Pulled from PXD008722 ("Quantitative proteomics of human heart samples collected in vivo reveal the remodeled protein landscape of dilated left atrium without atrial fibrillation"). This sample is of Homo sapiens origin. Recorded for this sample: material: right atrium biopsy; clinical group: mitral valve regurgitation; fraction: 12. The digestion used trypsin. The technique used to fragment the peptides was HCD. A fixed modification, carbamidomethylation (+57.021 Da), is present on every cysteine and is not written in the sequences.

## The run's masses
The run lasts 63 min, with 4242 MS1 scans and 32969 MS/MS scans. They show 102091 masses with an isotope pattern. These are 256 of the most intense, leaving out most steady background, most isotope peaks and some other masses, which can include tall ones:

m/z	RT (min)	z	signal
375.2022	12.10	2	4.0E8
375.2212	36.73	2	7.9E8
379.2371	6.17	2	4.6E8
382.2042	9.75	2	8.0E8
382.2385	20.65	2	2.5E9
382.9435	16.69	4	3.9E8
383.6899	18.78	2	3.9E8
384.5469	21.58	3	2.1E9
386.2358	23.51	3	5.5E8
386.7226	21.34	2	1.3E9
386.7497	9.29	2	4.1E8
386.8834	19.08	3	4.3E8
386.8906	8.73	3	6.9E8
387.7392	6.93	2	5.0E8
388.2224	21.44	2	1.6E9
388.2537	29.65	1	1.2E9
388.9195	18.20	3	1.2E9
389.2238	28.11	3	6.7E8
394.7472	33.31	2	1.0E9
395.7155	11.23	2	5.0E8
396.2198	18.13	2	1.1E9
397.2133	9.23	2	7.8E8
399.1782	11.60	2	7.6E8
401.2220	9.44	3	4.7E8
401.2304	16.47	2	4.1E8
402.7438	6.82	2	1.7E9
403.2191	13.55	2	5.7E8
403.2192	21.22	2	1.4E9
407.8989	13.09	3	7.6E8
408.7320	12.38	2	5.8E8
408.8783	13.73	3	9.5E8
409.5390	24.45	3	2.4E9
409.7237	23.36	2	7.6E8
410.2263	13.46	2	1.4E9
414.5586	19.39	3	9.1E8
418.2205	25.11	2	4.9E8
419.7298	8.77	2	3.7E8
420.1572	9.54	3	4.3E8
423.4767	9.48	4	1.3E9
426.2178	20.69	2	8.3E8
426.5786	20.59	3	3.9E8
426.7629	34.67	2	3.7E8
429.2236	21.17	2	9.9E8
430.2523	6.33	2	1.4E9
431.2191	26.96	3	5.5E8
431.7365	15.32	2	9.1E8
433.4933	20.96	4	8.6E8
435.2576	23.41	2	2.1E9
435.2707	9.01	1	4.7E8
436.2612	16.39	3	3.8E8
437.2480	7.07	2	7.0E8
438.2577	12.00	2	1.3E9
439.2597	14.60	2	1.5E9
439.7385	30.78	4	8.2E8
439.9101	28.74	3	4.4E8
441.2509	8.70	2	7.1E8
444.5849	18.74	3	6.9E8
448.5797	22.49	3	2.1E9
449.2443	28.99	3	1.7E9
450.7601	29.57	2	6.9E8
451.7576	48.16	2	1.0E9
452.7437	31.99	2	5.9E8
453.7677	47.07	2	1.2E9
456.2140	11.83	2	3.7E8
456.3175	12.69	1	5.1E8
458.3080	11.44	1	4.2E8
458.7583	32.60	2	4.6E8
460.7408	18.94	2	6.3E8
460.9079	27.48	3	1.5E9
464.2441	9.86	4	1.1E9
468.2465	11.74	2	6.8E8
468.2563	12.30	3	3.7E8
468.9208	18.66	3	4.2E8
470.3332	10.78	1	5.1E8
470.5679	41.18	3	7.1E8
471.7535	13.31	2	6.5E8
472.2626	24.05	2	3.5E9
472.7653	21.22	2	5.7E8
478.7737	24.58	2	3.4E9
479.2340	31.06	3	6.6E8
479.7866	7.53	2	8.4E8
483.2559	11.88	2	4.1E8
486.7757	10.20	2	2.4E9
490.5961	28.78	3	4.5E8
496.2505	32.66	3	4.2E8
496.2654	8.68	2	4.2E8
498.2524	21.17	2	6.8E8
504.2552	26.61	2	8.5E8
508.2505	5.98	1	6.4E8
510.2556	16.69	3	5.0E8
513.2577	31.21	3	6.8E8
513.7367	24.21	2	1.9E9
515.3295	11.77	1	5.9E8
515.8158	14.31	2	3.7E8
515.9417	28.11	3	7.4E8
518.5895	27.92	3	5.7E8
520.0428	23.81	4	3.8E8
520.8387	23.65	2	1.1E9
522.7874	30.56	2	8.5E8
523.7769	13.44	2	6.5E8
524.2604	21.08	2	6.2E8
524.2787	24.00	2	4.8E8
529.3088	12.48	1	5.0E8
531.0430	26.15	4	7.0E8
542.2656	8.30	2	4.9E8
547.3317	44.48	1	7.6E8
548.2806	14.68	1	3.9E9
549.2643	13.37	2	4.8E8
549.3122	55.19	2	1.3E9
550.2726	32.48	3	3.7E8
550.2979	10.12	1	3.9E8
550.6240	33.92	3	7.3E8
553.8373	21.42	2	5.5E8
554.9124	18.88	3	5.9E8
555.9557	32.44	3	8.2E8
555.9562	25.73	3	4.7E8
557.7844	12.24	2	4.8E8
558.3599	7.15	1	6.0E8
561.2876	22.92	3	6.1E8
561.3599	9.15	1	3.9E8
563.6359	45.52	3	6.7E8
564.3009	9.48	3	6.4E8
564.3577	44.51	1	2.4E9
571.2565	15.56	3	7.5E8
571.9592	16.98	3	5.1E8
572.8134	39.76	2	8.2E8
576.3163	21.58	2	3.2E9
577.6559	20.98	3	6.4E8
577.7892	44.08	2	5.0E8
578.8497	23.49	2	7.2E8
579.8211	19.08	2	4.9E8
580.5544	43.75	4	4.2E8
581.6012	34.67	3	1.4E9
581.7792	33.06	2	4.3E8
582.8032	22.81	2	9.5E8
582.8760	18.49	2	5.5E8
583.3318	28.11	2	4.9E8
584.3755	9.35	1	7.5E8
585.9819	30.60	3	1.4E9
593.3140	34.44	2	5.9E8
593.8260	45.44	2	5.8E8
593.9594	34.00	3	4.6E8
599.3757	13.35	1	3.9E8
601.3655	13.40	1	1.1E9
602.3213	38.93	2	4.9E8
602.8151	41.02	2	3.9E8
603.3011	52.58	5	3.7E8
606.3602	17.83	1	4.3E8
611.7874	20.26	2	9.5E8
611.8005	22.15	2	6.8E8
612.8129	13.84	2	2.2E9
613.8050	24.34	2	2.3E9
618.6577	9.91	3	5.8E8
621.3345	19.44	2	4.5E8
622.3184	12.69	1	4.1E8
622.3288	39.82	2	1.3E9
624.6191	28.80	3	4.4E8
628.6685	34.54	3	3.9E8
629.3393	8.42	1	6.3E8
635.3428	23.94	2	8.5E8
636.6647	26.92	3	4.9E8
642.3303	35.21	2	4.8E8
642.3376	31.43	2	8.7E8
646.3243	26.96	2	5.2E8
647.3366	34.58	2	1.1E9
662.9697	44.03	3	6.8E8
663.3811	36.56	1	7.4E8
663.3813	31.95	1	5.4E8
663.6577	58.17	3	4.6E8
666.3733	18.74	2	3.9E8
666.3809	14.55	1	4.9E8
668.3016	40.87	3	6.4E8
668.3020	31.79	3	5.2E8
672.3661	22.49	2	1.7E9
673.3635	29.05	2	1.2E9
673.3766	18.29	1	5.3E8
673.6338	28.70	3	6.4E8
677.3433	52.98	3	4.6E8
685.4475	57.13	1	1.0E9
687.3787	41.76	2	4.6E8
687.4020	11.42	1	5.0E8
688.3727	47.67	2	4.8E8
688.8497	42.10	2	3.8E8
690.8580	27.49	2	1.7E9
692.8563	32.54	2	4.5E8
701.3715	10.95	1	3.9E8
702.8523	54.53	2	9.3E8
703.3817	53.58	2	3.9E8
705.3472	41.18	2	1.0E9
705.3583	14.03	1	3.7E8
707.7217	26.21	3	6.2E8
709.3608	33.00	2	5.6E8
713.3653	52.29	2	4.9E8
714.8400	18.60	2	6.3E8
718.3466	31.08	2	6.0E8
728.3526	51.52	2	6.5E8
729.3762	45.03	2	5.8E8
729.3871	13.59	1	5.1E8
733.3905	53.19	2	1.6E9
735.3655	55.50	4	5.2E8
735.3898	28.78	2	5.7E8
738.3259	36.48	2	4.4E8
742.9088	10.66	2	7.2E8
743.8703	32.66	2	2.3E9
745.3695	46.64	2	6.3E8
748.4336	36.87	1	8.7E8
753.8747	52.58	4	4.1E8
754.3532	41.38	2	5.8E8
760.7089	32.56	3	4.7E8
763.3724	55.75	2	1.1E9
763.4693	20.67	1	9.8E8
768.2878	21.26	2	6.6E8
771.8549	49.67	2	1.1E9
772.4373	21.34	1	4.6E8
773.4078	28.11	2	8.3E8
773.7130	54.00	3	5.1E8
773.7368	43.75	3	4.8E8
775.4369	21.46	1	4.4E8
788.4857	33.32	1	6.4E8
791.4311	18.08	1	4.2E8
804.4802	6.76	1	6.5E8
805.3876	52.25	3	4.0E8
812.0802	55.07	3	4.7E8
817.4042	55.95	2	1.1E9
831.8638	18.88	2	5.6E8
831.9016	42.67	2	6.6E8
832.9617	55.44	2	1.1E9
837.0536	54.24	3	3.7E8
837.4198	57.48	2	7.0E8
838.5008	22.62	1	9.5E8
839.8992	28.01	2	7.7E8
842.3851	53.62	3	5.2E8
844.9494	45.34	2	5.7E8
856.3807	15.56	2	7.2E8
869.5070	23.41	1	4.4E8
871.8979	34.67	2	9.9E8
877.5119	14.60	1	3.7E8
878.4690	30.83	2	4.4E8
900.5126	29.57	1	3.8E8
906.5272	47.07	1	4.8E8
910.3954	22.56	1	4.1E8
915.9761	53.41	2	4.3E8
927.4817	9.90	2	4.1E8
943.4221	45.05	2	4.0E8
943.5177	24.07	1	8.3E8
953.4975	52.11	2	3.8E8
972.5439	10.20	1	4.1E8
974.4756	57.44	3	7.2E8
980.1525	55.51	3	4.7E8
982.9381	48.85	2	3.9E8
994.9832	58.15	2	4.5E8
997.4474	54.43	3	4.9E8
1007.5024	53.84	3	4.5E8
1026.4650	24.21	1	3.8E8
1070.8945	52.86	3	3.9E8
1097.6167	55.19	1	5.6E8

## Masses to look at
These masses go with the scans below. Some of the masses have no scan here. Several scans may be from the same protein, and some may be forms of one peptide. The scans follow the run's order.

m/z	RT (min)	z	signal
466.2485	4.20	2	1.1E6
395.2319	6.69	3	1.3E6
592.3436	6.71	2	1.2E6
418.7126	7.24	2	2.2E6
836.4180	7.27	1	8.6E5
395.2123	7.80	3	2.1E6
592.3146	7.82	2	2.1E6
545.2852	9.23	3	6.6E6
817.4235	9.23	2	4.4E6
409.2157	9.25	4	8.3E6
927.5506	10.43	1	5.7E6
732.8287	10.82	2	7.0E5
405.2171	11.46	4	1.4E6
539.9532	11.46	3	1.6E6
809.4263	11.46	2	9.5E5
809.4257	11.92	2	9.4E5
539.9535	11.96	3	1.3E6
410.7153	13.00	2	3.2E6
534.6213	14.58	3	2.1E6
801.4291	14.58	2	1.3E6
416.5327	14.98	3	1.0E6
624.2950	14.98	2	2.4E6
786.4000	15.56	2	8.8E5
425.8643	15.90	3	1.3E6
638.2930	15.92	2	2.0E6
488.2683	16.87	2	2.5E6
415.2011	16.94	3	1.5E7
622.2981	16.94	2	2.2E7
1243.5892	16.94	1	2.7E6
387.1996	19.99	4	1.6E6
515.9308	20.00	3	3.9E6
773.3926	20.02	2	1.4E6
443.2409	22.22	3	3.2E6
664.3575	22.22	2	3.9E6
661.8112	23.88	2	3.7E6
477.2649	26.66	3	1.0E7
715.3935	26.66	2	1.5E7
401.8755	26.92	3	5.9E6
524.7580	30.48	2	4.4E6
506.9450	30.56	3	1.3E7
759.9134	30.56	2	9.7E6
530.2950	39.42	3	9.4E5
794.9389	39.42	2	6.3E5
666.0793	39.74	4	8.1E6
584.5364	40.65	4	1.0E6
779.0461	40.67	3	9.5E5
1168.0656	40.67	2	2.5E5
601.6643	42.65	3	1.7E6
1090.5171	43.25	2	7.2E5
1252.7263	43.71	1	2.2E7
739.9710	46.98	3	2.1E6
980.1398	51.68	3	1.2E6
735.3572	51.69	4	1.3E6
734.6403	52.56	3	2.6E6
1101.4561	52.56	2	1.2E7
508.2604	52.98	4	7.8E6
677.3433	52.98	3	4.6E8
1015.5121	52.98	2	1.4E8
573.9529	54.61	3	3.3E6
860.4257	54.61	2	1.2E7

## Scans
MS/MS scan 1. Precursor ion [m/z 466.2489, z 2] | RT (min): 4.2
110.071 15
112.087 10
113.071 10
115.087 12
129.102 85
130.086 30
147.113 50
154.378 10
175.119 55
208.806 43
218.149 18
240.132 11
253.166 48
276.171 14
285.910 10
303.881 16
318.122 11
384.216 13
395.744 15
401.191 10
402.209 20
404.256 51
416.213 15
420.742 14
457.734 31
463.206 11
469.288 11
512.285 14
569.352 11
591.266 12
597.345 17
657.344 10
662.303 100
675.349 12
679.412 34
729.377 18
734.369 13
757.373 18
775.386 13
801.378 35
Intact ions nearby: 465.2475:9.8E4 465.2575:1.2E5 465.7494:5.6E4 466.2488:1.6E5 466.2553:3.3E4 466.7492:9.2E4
Match: LRAQQCR (very high)
Source protein: Cholinesterase (BCHE, P06276)
Marked peaks:
112.09	imm. R-NH3
175.12	y1
253.17	b2-NH3
318.12	y2-NH3
401.19	y6-NH3^2+
457.73	p-NH3^2+
463.21	y3
469.29	b4
569.35	a5
591.27	y4
597.35	b5
662.30	y5
729.38	a6
757.37	b6
801.38	y6-NH3

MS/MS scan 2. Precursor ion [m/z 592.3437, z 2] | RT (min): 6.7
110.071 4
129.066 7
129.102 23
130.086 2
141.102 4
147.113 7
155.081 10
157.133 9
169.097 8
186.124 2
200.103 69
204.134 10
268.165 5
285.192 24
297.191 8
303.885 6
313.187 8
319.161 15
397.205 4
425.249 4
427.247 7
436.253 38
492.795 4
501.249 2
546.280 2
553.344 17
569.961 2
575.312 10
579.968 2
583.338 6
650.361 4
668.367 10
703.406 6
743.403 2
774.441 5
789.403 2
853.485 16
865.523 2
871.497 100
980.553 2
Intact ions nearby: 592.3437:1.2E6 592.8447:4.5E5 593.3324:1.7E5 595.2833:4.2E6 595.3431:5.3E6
Match: GAAIPAKGAKN(deam)GK (very high)
Source protein: Nucleolin (NCL, P19338)
Marked peaks:
129.07	b2
129.10	y1-H2O
130.09	y1-NH3
141.10	PA-CO internal
147.11	y1
169.10	PA internal
186.12	y2-H2O
200.10	b3
204.13	y2
285.19	a4
297.19	PAK internal
313.19	b4
319.16	y3
425.25	PAKGA internal
436.25	y9^2+
492.80	y10^2+
553.34	PAKGAK internal
575.31	y6
583.34	p-H2O^2+
703.41	y7
774.44	y8
865.52	b10
871.50	y9
980.55	b11

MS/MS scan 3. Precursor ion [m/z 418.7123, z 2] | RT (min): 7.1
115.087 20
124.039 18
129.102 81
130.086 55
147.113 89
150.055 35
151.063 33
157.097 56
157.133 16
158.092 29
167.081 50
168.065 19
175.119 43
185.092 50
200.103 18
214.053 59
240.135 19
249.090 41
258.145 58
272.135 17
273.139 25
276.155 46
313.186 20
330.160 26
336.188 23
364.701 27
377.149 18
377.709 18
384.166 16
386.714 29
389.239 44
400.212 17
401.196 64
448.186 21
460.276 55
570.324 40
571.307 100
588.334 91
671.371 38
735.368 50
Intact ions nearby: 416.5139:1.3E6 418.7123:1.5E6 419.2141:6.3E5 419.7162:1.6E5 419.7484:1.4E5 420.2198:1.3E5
Match: TM(ox)QALEK (very high)
Source protein: Glutamine and serine-rich protein 1 (QSER1, Q2KHR3) (or a close relative)
Marked peaks:
129.10	y1-H2O
130.09	y1-NH3
147.11	y1
185.09	b2-CH4SO
200.10	QA internal
249.09	b2
258.15	y2-H2O
276.16	y2
313.19	QAL internal
377.15	b3
386.71	p-CH4SO^2+
389.24	y3
448.19	b4
460.28	y4
570.32	y5-H2O
571.31	y5-NH3
588.33	y5
671.37	y6-CH4SO
735.37	y6

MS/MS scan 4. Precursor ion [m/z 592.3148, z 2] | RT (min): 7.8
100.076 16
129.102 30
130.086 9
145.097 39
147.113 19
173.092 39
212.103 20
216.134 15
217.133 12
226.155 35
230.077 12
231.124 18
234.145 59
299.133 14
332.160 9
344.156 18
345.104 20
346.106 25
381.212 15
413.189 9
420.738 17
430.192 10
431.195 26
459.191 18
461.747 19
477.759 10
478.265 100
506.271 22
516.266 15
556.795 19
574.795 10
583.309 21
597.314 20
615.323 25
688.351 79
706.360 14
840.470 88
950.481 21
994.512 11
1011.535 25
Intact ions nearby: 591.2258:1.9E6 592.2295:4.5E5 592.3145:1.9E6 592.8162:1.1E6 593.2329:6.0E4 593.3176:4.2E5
Match: ATGNPKHPFSK (very high)
Source protein: Insulin-degrading enzyme (IDE, P14735)
Marked peaks:
129.10	y1-H2O
130.09	y1-NH3
145.10	a2
147.11	y1
173.09	b2
212.10	b3-H2O
216.13	y2-H2O
226.16	PK internal
234.15	y2
332.16	PFS internal
344.16	b4
381.21	y3
420.74	y7^2+
477.76	y8^2+
478.27	y4
506.27	y9^2+
556.80	y10^2+
583.31	p-H2O^2+
597.31	y5-H2O
615.32	y5
688.35	b7-H2O
706.36	b7
840.47	y7
950.48	b9
994.51	y9-NH3
1011.54	y9

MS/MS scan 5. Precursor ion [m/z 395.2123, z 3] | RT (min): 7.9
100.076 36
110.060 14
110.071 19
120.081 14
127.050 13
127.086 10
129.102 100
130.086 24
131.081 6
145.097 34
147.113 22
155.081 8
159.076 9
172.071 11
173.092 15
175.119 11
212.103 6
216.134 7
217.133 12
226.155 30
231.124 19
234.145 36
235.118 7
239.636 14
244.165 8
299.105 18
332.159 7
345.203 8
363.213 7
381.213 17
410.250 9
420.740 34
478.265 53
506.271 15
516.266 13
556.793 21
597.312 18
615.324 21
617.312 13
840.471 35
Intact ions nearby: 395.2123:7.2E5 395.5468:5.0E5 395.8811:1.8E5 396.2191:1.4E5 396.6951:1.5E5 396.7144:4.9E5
Same neutral mass as scan 4, at another charge and at about the same time. Recurring here: scan 4's y2, y3, y4, y5, y7, y7^2+, y9^2+ and y10^2+.
Match: ATGNPKHPFSK (very high)
Source protein: Insulin-degrading enzyme (IDE, P14735)
Marked peaks:
110.07	imm. H
120.08	imm. F
129.10	y1-H2O
130.09	y1-NH3
131.08	TG-CO internal
145.10	a2
147.11	y1
155.08	b2-H2O
159.08	TG internal
172.07	GN internal
173.09	b2
212.10	b3-H2O
216.13	y2-H2O
226.16	PK internal
231.12	y4-NH3^2+
234.15	y2
235.12	HP internal
239.64	y4^2+
332.16	PFS internal
363.21	PKH internal
381.21	y3
420.74	y7^2+
478.27	y4
506.27	y9^2+
556.79	y10^2+
597.31	y5-H2O
615.32	y5
840.47	y7

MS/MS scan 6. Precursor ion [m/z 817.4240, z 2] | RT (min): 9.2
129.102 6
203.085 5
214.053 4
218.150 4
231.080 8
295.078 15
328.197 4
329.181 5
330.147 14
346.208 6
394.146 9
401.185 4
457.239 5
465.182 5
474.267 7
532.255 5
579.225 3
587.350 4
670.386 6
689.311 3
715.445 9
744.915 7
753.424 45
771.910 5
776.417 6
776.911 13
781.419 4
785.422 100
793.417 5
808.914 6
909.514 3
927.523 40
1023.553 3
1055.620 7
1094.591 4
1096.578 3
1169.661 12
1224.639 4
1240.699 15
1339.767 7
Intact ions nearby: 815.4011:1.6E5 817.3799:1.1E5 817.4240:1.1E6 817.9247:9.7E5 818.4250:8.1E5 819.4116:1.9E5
Match: M(ox)M(ox)VANKPDKIQQAK (very high)
Source protein: Sorting nexin-2 (SNX2, O60749)
Marked peaks:
129.10	y1-H2O
218.15	y2
231.08	b2-CH4SO
295.08	b2
328.20	y3-H2O
329.18	y3-NH3
330.15	b3-CH4SO
346.21	y3
394.15	b3
401.19	b4-CH4SO
457.24	y4-NH3
465.18	b4
474.27	y4
579.23	b5
587.35	y5
670.39	y12^2+
689.31	b6-H2O
715.45	y6
785.42	p-CH4SO^2+
808.91	p-NH3^2+
909.51	y8-H2O
927.52	y8
1055.62	y9
1096.58	b10-CH4SO
1169.66	y10
1224.64	b11-CH4SO
1240.70	y11
1339.77	y12

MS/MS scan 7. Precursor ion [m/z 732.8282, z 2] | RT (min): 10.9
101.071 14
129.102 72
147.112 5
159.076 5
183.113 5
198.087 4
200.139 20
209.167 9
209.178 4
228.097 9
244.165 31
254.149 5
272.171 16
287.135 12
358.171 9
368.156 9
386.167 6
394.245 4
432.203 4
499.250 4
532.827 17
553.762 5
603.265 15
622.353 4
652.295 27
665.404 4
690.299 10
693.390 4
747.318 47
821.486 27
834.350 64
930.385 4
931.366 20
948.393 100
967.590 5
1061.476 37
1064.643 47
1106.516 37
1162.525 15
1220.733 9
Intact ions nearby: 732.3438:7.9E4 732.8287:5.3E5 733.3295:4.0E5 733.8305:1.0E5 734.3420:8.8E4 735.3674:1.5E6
Match: ASGSTLNSGSGNCPR (very high)
Source protein: DDB1- and CUL4-associated factor 5 (DCAF5, Q96JK2)
Marked peaks:
159.08	b2
198.09	b3-H2O
272.17	y2
386.17	b5-H2O
432.20	y3
499.25	b6-H2O
603.27	y5
690.30	y6
747.32	y7
834.35	y8
930.39	y9-H2O
931.37	y9-NH3
948.39	y9
1061.48	y10
1162.53	y11

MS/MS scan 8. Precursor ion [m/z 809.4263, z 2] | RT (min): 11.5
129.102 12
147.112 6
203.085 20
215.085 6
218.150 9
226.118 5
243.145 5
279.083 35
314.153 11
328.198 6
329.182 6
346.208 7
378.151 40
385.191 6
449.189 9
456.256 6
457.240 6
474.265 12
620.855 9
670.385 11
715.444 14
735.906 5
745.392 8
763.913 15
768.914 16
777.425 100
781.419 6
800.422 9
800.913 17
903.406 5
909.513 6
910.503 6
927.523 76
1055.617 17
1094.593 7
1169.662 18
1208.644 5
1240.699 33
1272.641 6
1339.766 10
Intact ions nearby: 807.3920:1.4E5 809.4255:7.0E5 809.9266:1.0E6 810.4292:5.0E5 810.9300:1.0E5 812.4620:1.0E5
Compared with scan 6, the neutral mass is about 16.00 Da lighter. The peaks in common include that scan's y4, y6, y8, y9, y10, y11, y12 and y12^2+. Moved by the same mass: that scan's b2 to 279.08, b3 to 378.15, b4 to 449.19.
Match: M(ox)MVANKPDKIQQAK (high); or MM(ox)VANKPDKIQQAK (very low)
Source protein: Sorting nexin-2 (SNX2, O60749)
Marked peaks, taking the likeliest candidate:
129.10	y1-H2O
147.11	y1
215.09	b2-CH4SO
218.15	y2
243.15	NK internal
279.08	b2
314.15	b3-CH4SO
328.20	y3-H2O
329.18	y3-NH3
346.21	y3
378.15	b3
385.19	b4-CH4SO
449.19	b4
456.26	y4-H2O
457.24	y4-NH3
474.27	y4
620.86	y11^2+
670.39	y12^2+
715.44	y6
735.91	y13^2+
777.43	p-CH4SO^2+
800.42	p-H2O^2+
800.91	p-NH3^2+
903.41	b8
909.51	y8-H2O
910.50	y8-NH3
927.52	y8
1055.62	y9
1169.66	y10
1208.64	b11-CH4SO
1240.70	y11
1272.64	b11
1339.77	y12

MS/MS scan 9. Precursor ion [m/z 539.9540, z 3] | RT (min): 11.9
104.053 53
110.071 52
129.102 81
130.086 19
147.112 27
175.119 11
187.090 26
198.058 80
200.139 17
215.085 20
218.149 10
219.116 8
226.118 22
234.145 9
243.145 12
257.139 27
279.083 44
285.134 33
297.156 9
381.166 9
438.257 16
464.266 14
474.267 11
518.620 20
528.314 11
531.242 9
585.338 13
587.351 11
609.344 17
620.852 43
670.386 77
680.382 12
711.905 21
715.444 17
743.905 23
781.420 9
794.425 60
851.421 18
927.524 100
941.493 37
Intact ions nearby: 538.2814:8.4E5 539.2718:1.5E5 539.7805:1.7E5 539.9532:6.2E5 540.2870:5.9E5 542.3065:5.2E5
Same neutral mass as scan 8, at another charge and at about the same time. A modification may sit on another residue here, which would move the fragments between the two sites. The peaks in common include scan 8's b2, y1, y2, y4, y6, y8, y11^2+ and y12^2+.
Match: MM(ox)VANKPDKIQQAK (high); or M(ox)MVANKPDKIQQAK (very low)
Source protein: Sorting nexin-2 (SNX2, O60749)
Marked peaks, taking the likeliest candidate:
104.05	imm. M
129.10	y1-H2O
130.09	y1-NH3
147.11	y1
200.14	y2-H2O
215.09	b2-CH4SO
218.15	y2
243.15	NK internal
279.08	b2
464.27	y8^2+
474.27	y4
518.62	p-CH4SO^3+
528.31	y9^2+
585.34	y10^2+
587.35	y5
620.85	y11^2+
670.39	y12^2+
711.91	y13-CH4SO^2+
715.44	y6
743.91	y13^2+
927.52	y8

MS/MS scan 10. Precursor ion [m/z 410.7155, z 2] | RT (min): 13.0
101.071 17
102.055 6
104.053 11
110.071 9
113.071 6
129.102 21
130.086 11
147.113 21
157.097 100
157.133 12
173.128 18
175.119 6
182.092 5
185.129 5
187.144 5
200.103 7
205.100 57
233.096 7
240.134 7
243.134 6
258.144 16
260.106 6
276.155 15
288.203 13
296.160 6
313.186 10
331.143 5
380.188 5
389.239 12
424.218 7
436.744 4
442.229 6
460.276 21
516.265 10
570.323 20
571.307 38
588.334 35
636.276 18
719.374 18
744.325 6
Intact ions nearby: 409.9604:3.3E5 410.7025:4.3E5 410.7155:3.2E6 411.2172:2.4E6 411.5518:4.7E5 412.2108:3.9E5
Relative to scan 3, the neutral mass is about 15.99 Da lighter. The peaks in common include scan 3's y1, y2, y3, y4 and y5. Moved by the same mass: scan 3's b2 to 233.10, y6 to 719.37.
Match: TMQALEK (very high)
Source protein: Glutamine and serine-rich protein 1 (QSER1, Q2KHR3) (or a close relative)
Marked peaks:
101.07	imm. Q
102.06	imm. E
104.05	imm. M
129.10	y1-H2O
130.09	y1-NH3
147.11	y1
157.13	AL-CO internal
185.13	AL internal
200.10	QA internal
205.10	a2
233.10	b2
243.13	LE internal
258.14	y2-H2O
260.11	MQ internal
276.16	y2
313.19	QAL internal
331.14	MQA internal
389.24	y3
442.23	QALE internal
460.28	y4
570.32	y5-H2O
571.31	y5-NH3
588.33	y5
719.37	y6

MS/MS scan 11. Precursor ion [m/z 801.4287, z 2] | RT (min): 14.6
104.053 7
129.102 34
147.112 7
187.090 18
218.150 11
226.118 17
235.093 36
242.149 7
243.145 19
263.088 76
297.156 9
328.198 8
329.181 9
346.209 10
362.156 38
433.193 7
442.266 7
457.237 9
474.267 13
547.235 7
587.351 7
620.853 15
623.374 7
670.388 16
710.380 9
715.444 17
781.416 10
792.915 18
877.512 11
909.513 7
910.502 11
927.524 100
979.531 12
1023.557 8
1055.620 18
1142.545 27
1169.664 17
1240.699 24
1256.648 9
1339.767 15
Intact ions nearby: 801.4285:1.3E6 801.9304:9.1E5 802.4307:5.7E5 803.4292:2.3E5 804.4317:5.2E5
Compared with scan 8, this peptide measures about 16.00 Da lighter. Recurring here: that scan's y6, y8, y9, y10, y11, y11^2+, y12 and y12^2+. Shifted by that mass: that scan's b2 to 263.09, b3 to 362.16, b4 to 433.19, b11 to 1256.65.
Match: MMVANKPDKIQQAK (very high)
Source protein: Sorting nexin-2 (SNX2, O60749)
Marked peaks:
104.05	imm. M
129.10	y1-H2O
147.11	y1
218.15	y2
235.09	a2
242.15	IQ internal
243.15	NK internal
263.09	b2
328.20	y3-H2O
329.18	y3-NH3
346.21	y3
362.16	b3
433.19	b4
457.24	y4-NH3
474.27	y4
547.24	b5
587.35	y5
620.85	y11^2+
670.39	y12^2+
710.38	PDKIQQ internal
715.44	y6
792.92	p-NH3^2+
909.51	y8-H2O
910.50	y8-NH3
927.52	y8
1055.62	y9
1169.66	y10
1240.70	y11
1256.65	b11
1339.77	y12

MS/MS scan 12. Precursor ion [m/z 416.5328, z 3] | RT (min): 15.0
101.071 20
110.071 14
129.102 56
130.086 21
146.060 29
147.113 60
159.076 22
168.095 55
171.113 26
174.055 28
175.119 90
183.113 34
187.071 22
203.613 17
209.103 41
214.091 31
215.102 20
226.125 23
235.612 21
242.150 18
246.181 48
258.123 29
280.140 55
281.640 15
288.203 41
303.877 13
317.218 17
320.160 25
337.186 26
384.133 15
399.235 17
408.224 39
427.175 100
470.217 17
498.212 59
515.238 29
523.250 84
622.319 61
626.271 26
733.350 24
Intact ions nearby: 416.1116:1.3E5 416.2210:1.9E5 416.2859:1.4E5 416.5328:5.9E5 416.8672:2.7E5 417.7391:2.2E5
Match: AHAM(ox)AQVDAW(kyn)K (high)
Source protein: Acyl-coenzyme A thioesterase 1 (ACOT1, Q86TX2) (or a close relative)
Marked peaks:
101.07	imm. Q
110.07	imm. H
129.10	y1-H2O
130.09	y1-NH3
147.11	y1
159.08	DA-CO internal
187.07	DA internal
209.10	b2
214.09	b4^2+
215.10	VD internal
280.14	b3
320.16	y2-NH3
337.19	y2
408.22	y3
427.18	b4
470.22	a5
498.21	b5
523.25	y4
622.32	y5
626.27	b6
733.35	y6-NH3

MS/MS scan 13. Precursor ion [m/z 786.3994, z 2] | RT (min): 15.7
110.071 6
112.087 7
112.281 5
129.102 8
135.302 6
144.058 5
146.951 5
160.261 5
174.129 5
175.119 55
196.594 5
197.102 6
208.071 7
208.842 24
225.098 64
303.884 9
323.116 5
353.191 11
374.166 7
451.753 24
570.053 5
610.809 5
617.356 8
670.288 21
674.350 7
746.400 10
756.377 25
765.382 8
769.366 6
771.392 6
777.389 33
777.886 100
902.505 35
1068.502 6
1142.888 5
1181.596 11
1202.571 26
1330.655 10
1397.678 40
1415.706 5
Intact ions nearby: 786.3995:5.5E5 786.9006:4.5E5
Match: SHKW(ox)DRELISER (moderate)
Source protein: Hemopexin (HPX, P02790), if the peptide is right
Marked peaks:
110.07	imm. H
112.09	imm. R-NH3
175.12	y1
197.10	a2
225.10	b2
353.19	b3
374.17	y3-NH3
451.75	y7^2+
617.36	y5
670.29	b5
674.35	y10^2+
746.40	y6
777.39	p-H2O^2+
777.89	p-NH3^2+
902.51	y7
1068.50	b8
1181.60	b9
1202.57	y9-NH3
1330.66	y10-NH3
1397.68	b11

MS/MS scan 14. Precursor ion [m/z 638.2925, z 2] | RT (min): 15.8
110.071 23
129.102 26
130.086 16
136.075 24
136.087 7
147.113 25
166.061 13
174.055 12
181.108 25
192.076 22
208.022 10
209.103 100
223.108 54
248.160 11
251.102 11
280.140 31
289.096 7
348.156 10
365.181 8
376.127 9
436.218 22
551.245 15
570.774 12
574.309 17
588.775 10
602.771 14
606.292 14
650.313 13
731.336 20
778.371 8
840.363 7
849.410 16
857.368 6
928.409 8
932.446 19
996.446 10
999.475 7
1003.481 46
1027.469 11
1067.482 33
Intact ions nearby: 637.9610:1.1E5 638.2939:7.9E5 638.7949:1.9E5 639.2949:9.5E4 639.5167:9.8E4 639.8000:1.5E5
Against scan 12, the neutral mass is about 27.99 Da heavier. The peaks in common include that scan's b2, b3 and y1. Shifted by that mass: that scan's y2 to 365.18, y3 to 436.22, y4 to 551.25, y5 to 650.31.
Match: AHAM(ox)AQVDAW(diox)K (high)
Source protein: Acyl-coenzyme A thioesterase 1 (ACOT1, Q86TX2) (or a close relative)
Marked peaks:
110.07	imm. H
129.10	y1-H2O
130.09	y1-NH3
147.11	y1
181.11	a2
209.10	b2
280.14	b3
348.16	y2-NH3
365.18	y2
436.22	y3
551.25	y4
570.77	y10-CH4SO^2+
602.77	y10^2+
606.29	p-CH4SO^2+
650.31	y5
778.37	y6
840.36	b8
849.41	y7
932.45	y8-CH4SO
996.45	y8
1003.48	y9-CH4SO
1067.48	y9

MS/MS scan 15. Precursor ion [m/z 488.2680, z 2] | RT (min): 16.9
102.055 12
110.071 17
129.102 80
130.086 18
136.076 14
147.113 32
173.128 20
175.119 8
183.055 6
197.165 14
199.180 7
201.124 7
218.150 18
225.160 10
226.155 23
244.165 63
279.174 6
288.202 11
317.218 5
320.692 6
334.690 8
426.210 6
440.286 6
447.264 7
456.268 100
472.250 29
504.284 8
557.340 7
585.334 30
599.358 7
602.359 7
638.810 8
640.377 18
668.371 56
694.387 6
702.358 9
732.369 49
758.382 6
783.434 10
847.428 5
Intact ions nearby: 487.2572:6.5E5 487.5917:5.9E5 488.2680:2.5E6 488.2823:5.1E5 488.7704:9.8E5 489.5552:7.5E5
Match: SIRDLM(ox)PK (low); or TVRDLM(ox)PK (very low)
Marked peaks, taking the likeliest candidate:
129.10	y1-H2O
130.09	y1-NH3
147.11	y1
173.13	a2
201.12	b2
226.16	y2-H2O
244.17	y2
440.29	y4-CH4SO
456.27	p-CH4SO^2+
472.25	b4
504.28	y4
557.34	a5
585.33	b5
668.37	b6-CH4SO
732.37	b6
758.38	y6-NH3

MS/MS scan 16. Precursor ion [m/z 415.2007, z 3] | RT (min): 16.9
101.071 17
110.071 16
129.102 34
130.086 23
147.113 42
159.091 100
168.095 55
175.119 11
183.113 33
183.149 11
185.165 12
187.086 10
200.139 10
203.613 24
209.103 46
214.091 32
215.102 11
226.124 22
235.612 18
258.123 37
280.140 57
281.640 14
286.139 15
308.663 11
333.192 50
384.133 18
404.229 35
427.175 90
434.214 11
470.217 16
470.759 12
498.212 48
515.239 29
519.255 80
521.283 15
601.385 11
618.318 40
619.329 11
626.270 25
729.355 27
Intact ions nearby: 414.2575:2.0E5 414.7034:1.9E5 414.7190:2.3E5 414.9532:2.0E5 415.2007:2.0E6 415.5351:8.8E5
Relative to scan 12, this peptide measures about 4.00 Da lighter. Shared peaks include that scan's b2, b3, b4, b4^2+, b5, b6 and y1. Moved by the same mass: that scan's y2 to 333.19, y3 to 404.23, y4 to 519.26, y5 to 618.32.
Match: AHAM(ox)AQVDAWK (very high)
Source protein: Acyl-coenzyme A thioesterase 1 (ACOT1, Q86TX2) (or a close relative)
Marked peaks:
101.07	imm. Q
110.07	imm. H
129.10	y1-H2O
130.09	y1-NH3
147.11	y1
159.09	imm. W
209.10	b2
214.09	b4^2+
215.10	VD internal
258.12	AW internal
280.14	b3
286.14	VDA internal
333.19	y2
404.23	y3
427.18	b4
434.21	b5-CH4SO
470.22	a5
498.21	b5
519.26	y4
618.32	y5
626.27	b6
729.36	y6-NH3

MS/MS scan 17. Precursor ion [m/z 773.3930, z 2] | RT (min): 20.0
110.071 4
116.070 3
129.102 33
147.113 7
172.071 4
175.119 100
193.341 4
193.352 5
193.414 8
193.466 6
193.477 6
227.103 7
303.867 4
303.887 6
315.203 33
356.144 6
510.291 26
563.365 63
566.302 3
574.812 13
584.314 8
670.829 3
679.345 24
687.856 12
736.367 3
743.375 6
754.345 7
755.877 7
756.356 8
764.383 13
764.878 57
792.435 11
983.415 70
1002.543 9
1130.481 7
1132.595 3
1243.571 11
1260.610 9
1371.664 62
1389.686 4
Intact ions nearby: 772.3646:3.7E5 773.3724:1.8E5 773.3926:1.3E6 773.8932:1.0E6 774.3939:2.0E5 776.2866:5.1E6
Match: GNPEEARNDFLKR (very high)
Source protein: Dehydrogenase/reductase SDR family member 6 (BDH2, Q9BUT1)
Marked peaks:
172.07	b2
175.12	y1
227.10	PE internal
356.14	PEE internal
510.29	y8^2+
563.37	y4
566.30	y9-NH3^2+
574.81	y9^2+
679.35	y11-NH3^2+
687.86	y11^2+
736.37	y12-NH3^2+
754.35	b7
764.38	p-H2O^2+
764.88	p-NH3^2+
792.44	y6
983.42	b9
1002.54	y8-NH3
1130.48	b10
1243.57	b11
1371.66	b12

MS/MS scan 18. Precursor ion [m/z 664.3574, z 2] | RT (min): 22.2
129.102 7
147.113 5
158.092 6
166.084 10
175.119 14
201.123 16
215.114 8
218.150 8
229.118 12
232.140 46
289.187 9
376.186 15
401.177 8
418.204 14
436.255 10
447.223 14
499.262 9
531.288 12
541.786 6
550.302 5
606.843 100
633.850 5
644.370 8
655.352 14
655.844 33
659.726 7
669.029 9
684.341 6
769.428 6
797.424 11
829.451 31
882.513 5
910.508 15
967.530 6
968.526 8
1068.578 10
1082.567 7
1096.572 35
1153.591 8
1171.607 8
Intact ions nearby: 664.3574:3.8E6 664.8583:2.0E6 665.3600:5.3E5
Match: DLNRGQIIGEGR (very high)
Source protein: Small ribosomal subunit protein uS5m (MRPS5, P82675)
Marked peaks:
158.09	y1-NH3
175.12	y1
201.12	a2
215.11	y2-NH3
229.12	b2
232.14	y2
401.18	y4-NH3
418.20	y4
499.26	b4
531.29	y5
541.79	y10-NH3^2+
550.30	y10^2+
606.84	y11^2+
644.37	y6
655.35	p-H2O^2+
655.84	p-NH3^2+
684.34	b6
769.43	a7
797.42	b7
829.45	y8
882.51	a8
910.51	b8
967.53	b9
968.53	y9-NH3
1068.58	a10
1082.57	y10-NH3
1096.57	b10
1153.59	b11

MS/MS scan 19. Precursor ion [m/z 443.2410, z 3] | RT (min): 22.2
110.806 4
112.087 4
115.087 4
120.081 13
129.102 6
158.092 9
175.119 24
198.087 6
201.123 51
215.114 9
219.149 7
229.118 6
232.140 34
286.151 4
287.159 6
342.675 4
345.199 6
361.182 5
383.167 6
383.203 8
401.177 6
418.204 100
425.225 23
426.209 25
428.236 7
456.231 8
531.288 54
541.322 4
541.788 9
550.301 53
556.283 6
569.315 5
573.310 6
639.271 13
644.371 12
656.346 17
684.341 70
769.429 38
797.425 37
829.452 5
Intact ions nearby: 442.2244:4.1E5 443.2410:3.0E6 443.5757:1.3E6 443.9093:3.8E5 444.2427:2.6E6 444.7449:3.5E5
Same neutral mass as scan 18, in a different charge state and at about the same time. The peaks in common include that scan's b7, y1, y2, y4, y5, y6, y8 and y10^2+.
Match: DLNRGQIIGEGR (very high)
Source protein: Small ribosomal subunit protein uS5m (MRPS5, P82675)
Marked peaks:
112.09	imm. R-NH3
158.09	y1-NH3
175.12	y1
201.12	a2
215.11	y2-NH3
229.12	b2
232.14	y2
342.68	b6^2+
361.18	y3
401.18	y4-NH3
418.20	y4
456.23	NRGQ internal
531.29	y5
541.79	y10-NH3^2+
550.30	y10^2+
556.28	b5
644.37	y6
656.35	a6
684.34	b6
769.43	a7
797.43	b7
829.45	y8

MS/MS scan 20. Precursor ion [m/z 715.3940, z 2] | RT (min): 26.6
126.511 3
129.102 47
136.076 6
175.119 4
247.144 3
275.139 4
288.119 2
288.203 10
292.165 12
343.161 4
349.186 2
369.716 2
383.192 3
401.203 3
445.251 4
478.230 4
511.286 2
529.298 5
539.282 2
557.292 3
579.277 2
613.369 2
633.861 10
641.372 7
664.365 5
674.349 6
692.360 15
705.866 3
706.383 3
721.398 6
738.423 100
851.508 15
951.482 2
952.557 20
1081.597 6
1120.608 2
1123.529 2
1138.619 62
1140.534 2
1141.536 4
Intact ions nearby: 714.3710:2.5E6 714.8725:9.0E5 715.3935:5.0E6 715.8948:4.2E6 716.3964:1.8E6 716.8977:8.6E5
Match: YKGETLPPVGVNR (very high)
Source protein: Acyl-coenzyme A thioesterase 1 (ACOT1, Q86TX2) (or a close relative)
Marked peaks:
136.08	imm. Y
175.12	y1
275.14	b2-NH3
288.12	GET internal
292.17	b2
349.19	b3
369.72	y7^2+
401.20	GETL internal
445.25	y4
478.23	b4
579.28	b5
633.86	y12^2+
641.37	y6
664.37	a6
674.35	b6-H2O
692.36	b6
706.38	p-H2O^2+
721.40	y7-NH3
738.42	y7
851.51	y8
952.56	y9
1081.60	y10
1120.61	y11-H2O
1138.62	y11

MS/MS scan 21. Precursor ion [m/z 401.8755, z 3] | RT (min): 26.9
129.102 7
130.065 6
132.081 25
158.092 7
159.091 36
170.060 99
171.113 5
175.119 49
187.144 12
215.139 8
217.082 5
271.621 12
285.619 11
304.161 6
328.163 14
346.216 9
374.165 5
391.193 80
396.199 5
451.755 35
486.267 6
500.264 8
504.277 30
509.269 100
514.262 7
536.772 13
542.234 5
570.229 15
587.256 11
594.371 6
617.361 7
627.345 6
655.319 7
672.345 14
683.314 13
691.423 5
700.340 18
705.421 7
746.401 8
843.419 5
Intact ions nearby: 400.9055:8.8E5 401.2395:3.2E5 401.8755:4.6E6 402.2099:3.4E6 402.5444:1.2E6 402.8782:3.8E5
Match: WDRELISER (very high)
Source protein: Hemopexin (HPX, P02790)
Marked peaks:
158.09	y1-NH3
159.09	imm. W
175.12	y1
217.08	SE internal
285.62	b4-NH3^2+
304.16	y2
374.17	y3-NH3
391.19	y3
396.20	p-NH3^3+
451.76	y7^2+
486.27	y4-H2O
500.26	y8-H2O^2+
504.28	y4
509.27	y8^2+
514.26	DREL internal
570.23	b4-NH3
587.26	b4
617.36	y5
672.35	a5
683.31	b5-NH3
700.34	b5
746.40	y6

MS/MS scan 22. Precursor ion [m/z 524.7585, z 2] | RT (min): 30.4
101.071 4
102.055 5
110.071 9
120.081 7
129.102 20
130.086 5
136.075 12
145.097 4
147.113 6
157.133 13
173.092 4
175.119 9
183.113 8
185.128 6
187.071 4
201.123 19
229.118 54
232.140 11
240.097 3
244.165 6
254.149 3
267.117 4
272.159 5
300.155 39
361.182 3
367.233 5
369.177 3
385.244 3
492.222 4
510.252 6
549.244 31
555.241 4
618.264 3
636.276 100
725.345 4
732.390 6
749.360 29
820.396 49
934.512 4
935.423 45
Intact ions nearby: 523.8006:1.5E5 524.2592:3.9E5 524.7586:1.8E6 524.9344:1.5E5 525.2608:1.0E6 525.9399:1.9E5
Match: not identified

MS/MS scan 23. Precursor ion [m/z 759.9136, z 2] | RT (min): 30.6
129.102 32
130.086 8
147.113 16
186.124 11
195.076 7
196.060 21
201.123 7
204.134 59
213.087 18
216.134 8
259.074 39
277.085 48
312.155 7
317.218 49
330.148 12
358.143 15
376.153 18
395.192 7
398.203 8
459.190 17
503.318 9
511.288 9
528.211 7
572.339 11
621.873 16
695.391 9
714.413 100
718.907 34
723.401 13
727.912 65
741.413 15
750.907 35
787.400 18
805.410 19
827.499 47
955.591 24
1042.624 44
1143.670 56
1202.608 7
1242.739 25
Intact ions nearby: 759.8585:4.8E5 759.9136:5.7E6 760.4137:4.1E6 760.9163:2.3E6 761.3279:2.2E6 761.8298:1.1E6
Match: EM(ox)VTSKLPNSVLGK (very high)
Source protein: EH domain-containing protein 4 (EHD4, Q9H223)
Marked peaks:
129.10	y1-H2O
130.09	y1-NH3
147.11	y1
186.12	y2-H2O
201.12	VT internal
204.13	y2
213.09	b2-CH4SO
216.13	SK internal
259.07	b2-H2O
277.09	b2
312.16	b3-CH4SO
317.22	y3
358.14	b3-H2O
376.15	b3
398.20	PNSV internal
459.19	b4-H2O
503.32	y5
511.29	PNSVL internal
572.34	y11^2+
621.87	y12^2+
695.39	y13^2+
714.41	y7
727.91	p-CH4SO^2+
741.41	b7-CH4SO
750.91	p-H2O^2+
787.40	b7-H2O
805.41	b7
827.50	y8
955.59	y9
1042.62	y10
1143.67	y11
1202.61	b11
1242.74	y12

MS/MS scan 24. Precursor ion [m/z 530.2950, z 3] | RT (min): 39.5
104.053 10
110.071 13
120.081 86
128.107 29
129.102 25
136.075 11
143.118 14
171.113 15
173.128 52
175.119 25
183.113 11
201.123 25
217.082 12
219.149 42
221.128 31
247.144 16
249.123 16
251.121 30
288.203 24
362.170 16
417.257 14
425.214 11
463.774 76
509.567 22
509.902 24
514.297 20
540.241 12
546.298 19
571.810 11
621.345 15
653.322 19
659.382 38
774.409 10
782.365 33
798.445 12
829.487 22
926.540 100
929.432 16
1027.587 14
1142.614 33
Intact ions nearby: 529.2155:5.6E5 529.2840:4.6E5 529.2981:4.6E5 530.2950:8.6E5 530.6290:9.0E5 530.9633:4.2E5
Match: VTFVDTPGIIENRK (very high)
Source protein: Sarcalumenin (SRL, Q86TD4)
Marked peaks:
120.08	imm. F
129.10	y1-H2O
143.12	GI-CO internal
171.11	GI internal
173.13	a2
183.11	b2-H2O
201.12	b2
217.08	DT internal
219.15	FV-CO internal
221.13	TF-CO internal
247.14	FV internal
249.12	TF internal
362.17	FVD internal
417.26	y3
463.77	y8^2+
514.30	y9^2+
546.30	y4
571.81	y10^2+
621.35	y11^2+
659.38	y5
829.49	y7
926.54	y8
1027.59	y9
1142.61	y10

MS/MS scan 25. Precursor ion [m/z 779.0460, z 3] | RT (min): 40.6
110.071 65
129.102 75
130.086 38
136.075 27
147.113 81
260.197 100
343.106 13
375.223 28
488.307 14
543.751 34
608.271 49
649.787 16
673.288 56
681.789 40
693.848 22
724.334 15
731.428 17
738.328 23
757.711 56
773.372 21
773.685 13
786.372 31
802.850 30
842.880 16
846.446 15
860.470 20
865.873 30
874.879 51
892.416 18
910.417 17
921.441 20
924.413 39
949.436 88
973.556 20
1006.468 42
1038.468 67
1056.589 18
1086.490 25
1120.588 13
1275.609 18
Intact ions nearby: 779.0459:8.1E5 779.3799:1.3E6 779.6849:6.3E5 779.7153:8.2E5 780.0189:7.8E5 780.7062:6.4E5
Match: TREGNDLYHEM(ox)IESGVIN(deam)LK (very high)
Source protein: ATP synthase F(1) complex subunit beta, mitochondrial (ATP5F1B, P06576)
Marked peaks:
110.07	imm. H
129.10	y1-H2O
130.09	y1-NH3
136.08	imm. Y
147.11	y1
260.20	y2
375.22	y3
488.31	y4
543.75	b9^2+
608.27	b10^2+
673.29	b6
681.79	b11^2+
693.85	y12^2+
731.43	y7
738.33	b12^2+
757.71	p-CH4SO^3+
773.37	p-NH3^3+
786.37	b7
802.85	b13^2+
860.47	y8
865.87	b15-H2O^2+
874.88	b15^2+
921.44	a8
924.41	b16^2+
949.44	b8
973.56	y9
1038.47	b18^2+
1056.59	y10-CH4SO
1086.49	b9
1120.59	y10

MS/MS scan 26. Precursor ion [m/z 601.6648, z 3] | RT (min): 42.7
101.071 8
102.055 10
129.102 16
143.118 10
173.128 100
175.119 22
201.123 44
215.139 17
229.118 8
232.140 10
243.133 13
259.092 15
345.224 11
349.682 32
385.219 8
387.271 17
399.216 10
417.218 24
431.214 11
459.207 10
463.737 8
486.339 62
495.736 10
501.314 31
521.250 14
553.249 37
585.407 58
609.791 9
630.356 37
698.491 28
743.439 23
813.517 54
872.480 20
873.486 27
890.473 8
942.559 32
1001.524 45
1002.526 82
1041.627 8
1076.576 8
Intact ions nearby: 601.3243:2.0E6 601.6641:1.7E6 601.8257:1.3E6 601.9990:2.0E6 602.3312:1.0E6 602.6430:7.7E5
Match: NKRDTM(ox)VEDLVVLVR (very high)
Source protein: Complement component C8 beta chain (C8B, P07358)
Marked peaks:
102.06	imm. E
175.12	y1
387.27	y3
431.21	b7^2+
486.34	y4
495.74	b8^2+
553.25	b9^2+
585.41	y5
609.79	b10^2+
698.49	y6
813.52	y7
942.56	y8
1041.63	y9

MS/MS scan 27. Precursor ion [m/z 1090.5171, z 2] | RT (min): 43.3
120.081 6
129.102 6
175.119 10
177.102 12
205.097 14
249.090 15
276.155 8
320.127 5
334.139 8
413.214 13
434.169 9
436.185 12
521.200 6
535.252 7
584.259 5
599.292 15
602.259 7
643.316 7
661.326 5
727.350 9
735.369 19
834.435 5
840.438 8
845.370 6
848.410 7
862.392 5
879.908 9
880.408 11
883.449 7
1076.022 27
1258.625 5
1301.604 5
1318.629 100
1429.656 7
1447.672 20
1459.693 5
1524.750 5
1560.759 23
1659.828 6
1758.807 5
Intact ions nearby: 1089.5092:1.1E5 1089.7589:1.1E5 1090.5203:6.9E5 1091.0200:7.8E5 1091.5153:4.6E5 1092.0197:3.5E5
Match: M(ox)TANSVLEPGNSEVSLVCEK (very high)
Source protein: RNA-binding protein RO60 (RO60, P10155)
Marked peaks:
129.10	y1-H2O
249.09	b2
276.16	y2
320.13	b3
434.17	b4
436.19	y3
521.20	b5
535.25	y4
602.26	b6-H2O
735.37	y6
834.44	y7
845.37	b8-NH3
862.39	b8
1301.60	y12-NH3
1318.63	y12
1429.66	y13-H2O
1447.67	y13
1560.76	y14
1659.83	y15

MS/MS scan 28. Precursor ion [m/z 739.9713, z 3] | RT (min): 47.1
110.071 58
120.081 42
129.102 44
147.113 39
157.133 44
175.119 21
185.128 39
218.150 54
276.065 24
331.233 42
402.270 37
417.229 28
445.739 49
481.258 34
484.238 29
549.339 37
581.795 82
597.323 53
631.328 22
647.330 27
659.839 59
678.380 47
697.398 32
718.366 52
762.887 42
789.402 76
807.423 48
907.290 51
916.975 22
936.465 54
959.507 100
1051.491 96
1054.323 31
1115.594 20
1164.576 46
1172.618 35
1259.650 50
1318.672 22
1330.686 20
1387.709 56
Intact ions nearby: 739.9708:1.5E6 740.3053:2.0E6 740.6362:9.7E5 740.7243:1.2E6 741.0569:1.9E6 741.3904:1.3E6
Match: LADCDCDGM(ox)LDEEEFALAK (very high)
Source protein: EH domain-containing protein 4 (EHD4, Q9H223)
Marked peaks:
120.08	imm. F
129.10	y1-H2O
147.11	y1
157.13	a2
185.13	b2
218.15	y2
276.07	DC internal
331.23	y3
402.27	y4
549.34	y5
678.38	y6
807.42	y7
907.29	b8
936.47	y8
1051.49	y9
1054.32	b9
1164.58	y10

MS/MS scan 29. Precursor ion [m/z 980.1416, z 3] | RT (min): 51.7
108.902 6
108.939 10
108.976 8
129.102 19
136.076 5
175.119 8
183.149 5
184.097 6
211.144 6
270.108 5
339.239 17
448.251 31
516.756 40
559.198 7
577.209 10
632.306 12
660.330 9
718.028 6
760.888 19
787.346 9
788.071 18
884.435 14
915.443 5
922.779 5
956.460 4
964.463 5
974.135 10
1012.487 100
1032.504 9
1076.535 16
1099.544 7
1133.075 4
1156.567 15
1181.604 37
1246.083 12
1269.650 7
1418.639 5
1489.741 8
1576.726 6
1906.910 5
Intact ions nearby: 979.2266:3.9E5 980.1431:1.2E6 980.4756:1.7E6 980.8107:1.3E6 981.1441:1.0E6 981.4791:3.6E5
Match: ATDSSDPLKPYQDFIIDSREPDATTR (high)
Source protein: CCA tRNA nucleotidyltransferase 1, mitochondrial (TRNT1, Q96Q11)
Marked peaks:
136.08	imm. Y
175.12	y1
183.15	PL-CO internal
211.14	PL internal
270.11	b3-H2O
339.24	PLK internal
448.25	y4
516.76	y9^2+
559.20	b6-H2O
577.21	b6
660.33	y6
760.89	y13^2+
787.35	b8
884.44	y23^3+
915.44	b9
922.78	y24^3+
956.46	y25^3+
974.14	p-H2O^3+
1012.49	b10
1032.50	y9
1076.54	y18^2+
1133.08	y19^2+
1181.60	y20^2+
1246.08	b22^2+
1418.64	b13
1906.91	b17

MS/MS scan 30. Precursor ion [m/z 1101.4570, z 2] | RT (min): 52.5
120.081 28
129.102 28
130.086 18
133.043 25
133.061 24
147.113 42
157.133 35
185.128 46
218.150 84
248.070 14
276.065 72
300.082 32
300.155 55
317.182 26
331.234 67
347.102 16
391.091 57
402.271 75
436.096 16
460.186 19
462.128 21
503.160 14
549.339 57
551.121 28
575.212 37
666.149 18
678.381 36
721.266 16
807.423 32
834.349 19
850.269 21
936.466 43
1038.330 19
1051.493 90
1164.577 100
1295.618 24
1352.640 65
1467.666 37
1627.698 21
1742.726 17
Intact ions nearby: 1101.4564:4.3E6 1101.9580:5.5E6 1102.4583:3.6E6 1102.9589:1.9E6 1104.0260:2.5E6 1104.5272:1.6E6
Relative to scan 28, this peptide measures about 15.99 Da lighter. Recurring here: scan 28's y3, y4, y5, y6, y7, y8, y9 and y10. Moved by the same mass: that scan's b9 to 1038.33.
Match: LADCDCDGMLDEEEFALAK (very high)
Source protein: EH domain-containing protein 4 (EHD4, Q9H223)
Marked peaks:
120.08	imm. F
129.10	y1-H2O
130.09	y1-NH3
133.04	imm. C(cam)
147.11	y1
157.13	a2
185.13	b2
218.15	y2
248.07	DC-CO internal
276.07	DC internal
300.16	b3
331.23	y3
347.10	ADC internal
391.09	DCD internal
402.27	y4
436.10	CDC internal
460.19	b4
462.13	ADCD internal
503.16	DEEE internal
549.34	y5
551.12	DCDC internal
575.21	b5
678.38	y6
807.42	y7
850.27	b7
936.47	y8
1038.33	b9
1051.49	y9
1164.58	y10
1295.62	y11
1352.64	y12
1467.67	y13
1627.70	y14
1742.73	y15

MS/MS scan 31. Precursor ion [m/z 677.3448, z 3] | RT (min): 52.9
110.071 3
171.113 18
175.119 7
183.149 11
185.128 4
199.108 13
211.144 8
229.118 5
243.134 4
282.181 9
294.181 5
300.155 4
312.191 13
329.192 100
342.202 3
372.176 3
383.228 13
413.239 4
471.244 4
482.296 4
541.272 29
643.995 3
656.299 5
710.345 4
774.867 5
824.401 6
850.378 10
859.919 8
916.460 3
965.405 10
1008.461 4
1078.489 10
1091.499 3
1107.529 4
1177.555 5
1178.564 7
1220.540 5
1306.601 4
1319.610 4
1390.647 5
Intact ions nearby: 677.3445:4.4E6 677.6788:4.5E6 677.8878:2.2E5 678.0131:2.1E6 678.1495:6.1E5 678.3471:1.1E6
Match: TPLAVELEVLDGHDPDPGR (very high)
Source protein: Acyl-coenzyme A thioesterase 1 (ACOT1, Q86TX2) (or a close relative)
Marked peaks:
110.07	imm. H
171.11	a2
175.12	y1
183.15	PL-CO internal
185.13	LA internal
199.11	b2
211.14	PL internal
229.12	VE internal
243.13	EL internal
282.18	PLA internal
294.18	b3-H2O
300.16	AVE internal
312.19	b3
329.19	y3
342.20	VEL internal
372.18	ELE internal
383.23	b4
413.24	LAVE internal
471.24	VELE internal
482.30	b5
541.27	y5
656.30	y6
710.35	y13^2+
774.87	y14^2+
824.40	y15^2+
850.38	y8
859.92	y16^2+
916.46	y17^2+
965.41	y9
1078.49	y10
1177.56	y11
1178.56	y11 isotope
1306.60	y12

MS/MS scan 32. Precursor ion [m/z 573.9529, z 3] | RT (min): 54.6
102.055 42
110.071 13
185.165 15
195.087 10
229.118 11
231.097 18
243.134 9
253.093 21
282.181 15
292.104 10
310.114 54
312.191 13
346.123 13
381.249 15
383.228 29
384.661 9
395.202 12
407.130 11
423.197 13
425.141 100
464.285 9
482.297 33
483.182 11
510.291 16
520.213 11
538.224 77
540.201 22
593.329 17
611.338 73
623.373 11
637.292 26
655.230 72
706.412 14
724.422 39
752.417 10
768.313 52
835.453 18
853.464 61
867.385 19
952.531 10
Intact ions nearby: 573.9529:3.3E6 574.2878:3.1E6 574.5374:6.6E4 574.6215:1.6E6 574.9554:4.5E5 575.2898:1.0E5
Relative to scan 31, the neutral mass is about 310.18 Da lighter. Shared peaks include that scan's b3, b4 and b5. Moved by the same mass: scan 31's y5 to 231.10 (y2 here), y6 to 346.12 (y3 here), y8 to 540.20 (y5 here), y9 to 655.23 (y6 here), y10 to 768.31 (y7 here).
Match: TPLAVELEVLDGHDPD (very high)
Source protein: Acyl-coenzyme A thioesterase 1 (ACOT1, Q86TX2) (or a close relative)
Marked peaks:
102.06	imm. E
110.07	imm. H
195.09	GH internal
229.12	VE internal
231.10	y2
243.13	EL internal
253.09	HD internal
282.18	PLA internal
310.11	DGH internal
312.19	b3
346.12	y3
381.25	PLAV internal
383.23	b4
384.66	y7^2+
423.20	LDGH internal
425.14	DGHD internal
464.29	b5-H2O
482.30	b5
483.18	y4
510.29	PLAVE internal
540.20	y5
593.33	b6-H2O
611.34	b6
623.37	PLAVEL internal
655.23	y6
706.41	b7-H2O
724.42	b7
768.31	y7
835.45	b8-H2O
853.46	b8
867.39	y8
952.53	b9

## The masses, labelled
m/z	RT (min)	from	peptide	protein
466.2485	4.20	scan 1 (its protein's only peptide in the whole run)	LRAQQCR	BCHE (rests on one peptide)
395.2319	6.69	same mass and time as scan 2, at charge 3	GAAIPAKGAKN(deam)GK	NCL
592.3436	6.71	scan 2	GAAIPAKGAKN(deam)GK	NCL
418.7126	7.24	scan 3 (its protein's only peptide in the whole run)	TM(ox)QALEK	QSER1 (or a close relative) (rests on one peptide)
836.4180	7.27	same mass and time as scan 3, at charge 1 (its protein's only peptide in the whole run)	TM(ox)QALEK	QSER1 (or a close relative) (rests on one peptide)
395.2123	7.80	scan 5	ATGNPKHPFSK	IDE
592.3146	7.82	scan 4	ATGNPKHPFSK	IDE
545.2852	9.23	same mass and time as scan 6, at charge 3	M(ox)M(ox)VANKPDKIQQAK	SNX2
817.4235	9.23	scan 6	M(ox)M(ox)VANKPDKIQQAK	SNX2
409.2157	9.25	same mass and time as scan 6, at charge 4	M(ox)M(ox)VANKPDKIQQAK	SNX2
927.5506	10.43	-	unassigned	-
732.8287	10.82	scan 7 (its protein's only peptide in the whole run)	ASGSTLNSGSGNCPR	DCAF5 (rests on one peptide)
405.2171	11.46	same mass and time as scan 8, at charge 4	M(ox)MVANKPDKIQQAK (site uncertain)	SNX2
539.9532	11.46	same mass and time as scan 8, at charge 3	M(ox)MVANKPDKIQQAK (site uncertain)	SNX2
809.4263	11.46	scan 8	M(ox)MVANKPDKIQQAK (site uncertain)	SNX2
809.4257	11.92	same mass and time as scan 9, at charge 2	MM(ox)VANKPDKIQQAK (site uncertain)	SNX2
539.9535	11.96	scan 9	MM(ox)VANKPDKIQQAK (site uncertain)	SNX2
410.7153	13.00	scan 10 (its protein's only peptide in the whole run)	TMQALEK	QSER1 (or a close relative) (rests on one peptide)
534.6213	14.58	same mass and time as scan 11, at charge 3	MMVANKPDKIQQAK	SNX2
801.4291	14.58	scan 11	MMVANKPDKIQQAK	SNX2
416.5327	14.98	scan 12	AHAM(ox)AQVDAW(kyn)K	ACOT1 (or a close relative)
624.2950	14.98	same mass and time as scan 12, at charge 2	AHAM(ox)AQVDAW(kyn)K	ACOT1 (or a close relative)
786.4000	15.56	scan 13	SHKW(ox)DRELISER (uncertain)	HPX, if the peptide is right
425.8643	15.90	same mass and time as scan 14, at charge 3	AHAM(ox)AQVDAW(diox)K	ACOT1 (or a close relative)
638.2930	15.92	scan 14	AHAM(ox)AQVDAW(diox)K	ACOT1 (or a close relative)
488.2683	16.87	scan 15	SIRDLM(ox)PK (uncertain)	-
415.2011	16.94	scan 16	AHAM(ox)AQVDAWK	ACOT1 (or a close relative)
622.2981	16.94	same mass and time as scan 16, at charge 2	AHAM(ox)AQVDAWK	ACOT1 (or a close relative)
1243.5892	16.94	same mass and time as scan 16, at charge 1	AHAM(ox)AQVDAWK	ACOT1 (or a close relative)
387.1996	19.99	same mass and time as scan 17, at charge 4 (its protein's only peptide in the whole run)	GNPEEARNDFLKR	BDH2 (rests on one peptide)
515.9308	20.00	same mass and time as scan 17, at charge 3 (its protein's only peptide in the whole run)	GNPEEARNDFLKR	BDH2 (rests on one peptide)
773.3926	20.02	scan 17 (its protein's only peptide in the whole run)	GNPEEARNDFLKR	BDH2 (rests on one peptide)
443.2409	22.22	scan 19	DLNRGQIIGEGR	MRPS5
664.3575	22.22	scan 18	DLNRGQIIGEGR	MRPS5
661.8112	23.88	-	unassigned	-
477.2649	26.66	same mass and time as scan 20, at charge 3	YKGETLPPVGVNR	ACOT1 (or a close relative)
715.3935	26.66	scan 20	YKGETLPPVGVNR	ACOT1 (or a close relative)
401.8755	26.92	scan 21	WDRELISER	HPX
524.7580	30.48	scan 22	unassigned	-
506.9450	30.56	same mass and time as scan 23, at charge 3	EM(ox)VTSKLPNSVLGK	EHD4
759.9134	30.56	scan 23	EM(ox)VTSKLPNSVLGK	EHD4
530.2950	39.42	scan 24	VTFVDTPGIIENRK	SRL
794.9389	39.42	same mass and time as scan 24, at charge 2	VTFVDTPGIIENRK	SRL
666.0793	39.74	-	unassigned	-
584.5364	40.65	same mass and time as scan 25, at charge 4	TREGNDLYHEM(ox)IESGVIN(deam)LK	ATP5F1B
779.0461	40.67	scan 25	TREGNDLYHEM(ox)IESGVIN(deam)LK	ATP5F1B
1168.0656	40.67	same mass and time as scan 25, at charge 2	TREGNDLYHEM(ox)IESGVIN(deam)LK	ATP5F1B
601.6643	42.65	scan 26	NKRDTM(ox)VEDLVVLVR	C8B
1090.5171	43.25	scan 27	M(ox)TANSVLEPGNSEVSLVCEK	RO60
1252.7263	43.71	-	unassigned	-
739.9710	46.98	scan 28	LADCDCDGM(ox)LDEEEFALAK	EHD4
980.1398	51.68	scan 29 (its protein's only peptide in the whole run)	ATDSSDPLKPYQDFIIDSREPDATTR	TRNT1 (rests on one peptide)
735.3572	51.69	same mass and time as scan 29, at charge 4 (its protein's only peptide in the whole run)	ATDSSDPLKPYQDFIIDSREPDATTR	TRNT1 (rests on one peptide)
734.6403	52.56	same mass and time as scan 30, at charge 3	LADCDCDGMLDEEEFALAK	EHD4
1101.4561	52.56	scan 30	LADCDCDGMLDEEEFALAK	EHD4
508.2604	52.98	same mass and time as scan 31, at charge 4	TPLAVELEVLDGHDPDPGR	ACOT1 (or a close relative)
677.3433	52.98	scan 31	TPLAVELEVLDGHDPDPGR	ACOT1 (or a close relative)
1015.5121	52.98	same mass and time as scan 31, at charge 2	TPLAVELEVLDGHDPDPGR	ACOT1 (or a close relative)
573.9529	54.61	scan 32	TPLAVELEVLDGHDPD	ACOT1 (or a close relative)
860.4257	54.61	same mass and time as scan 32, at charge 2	TPLAVELEVLDGHDPD	ACOT1 (or a close relative)

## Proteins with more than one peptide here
- Scans 12, 14, 16, 20, 31 and 32: 4 peptides of Acyl-coenzyme A thioesterase 1 (ACOT1, Q86TX2). These scans cover residues 100-118, 267-279 and 390-400 of its 421 residues. Each could also come from a close relative.
- Scans 23, 28 and 30: 2 peptides of EH domain-containing protein 4 (EHD4, Q9H223). These scans cover residues 473-486 and 490-508 of its 541 residues.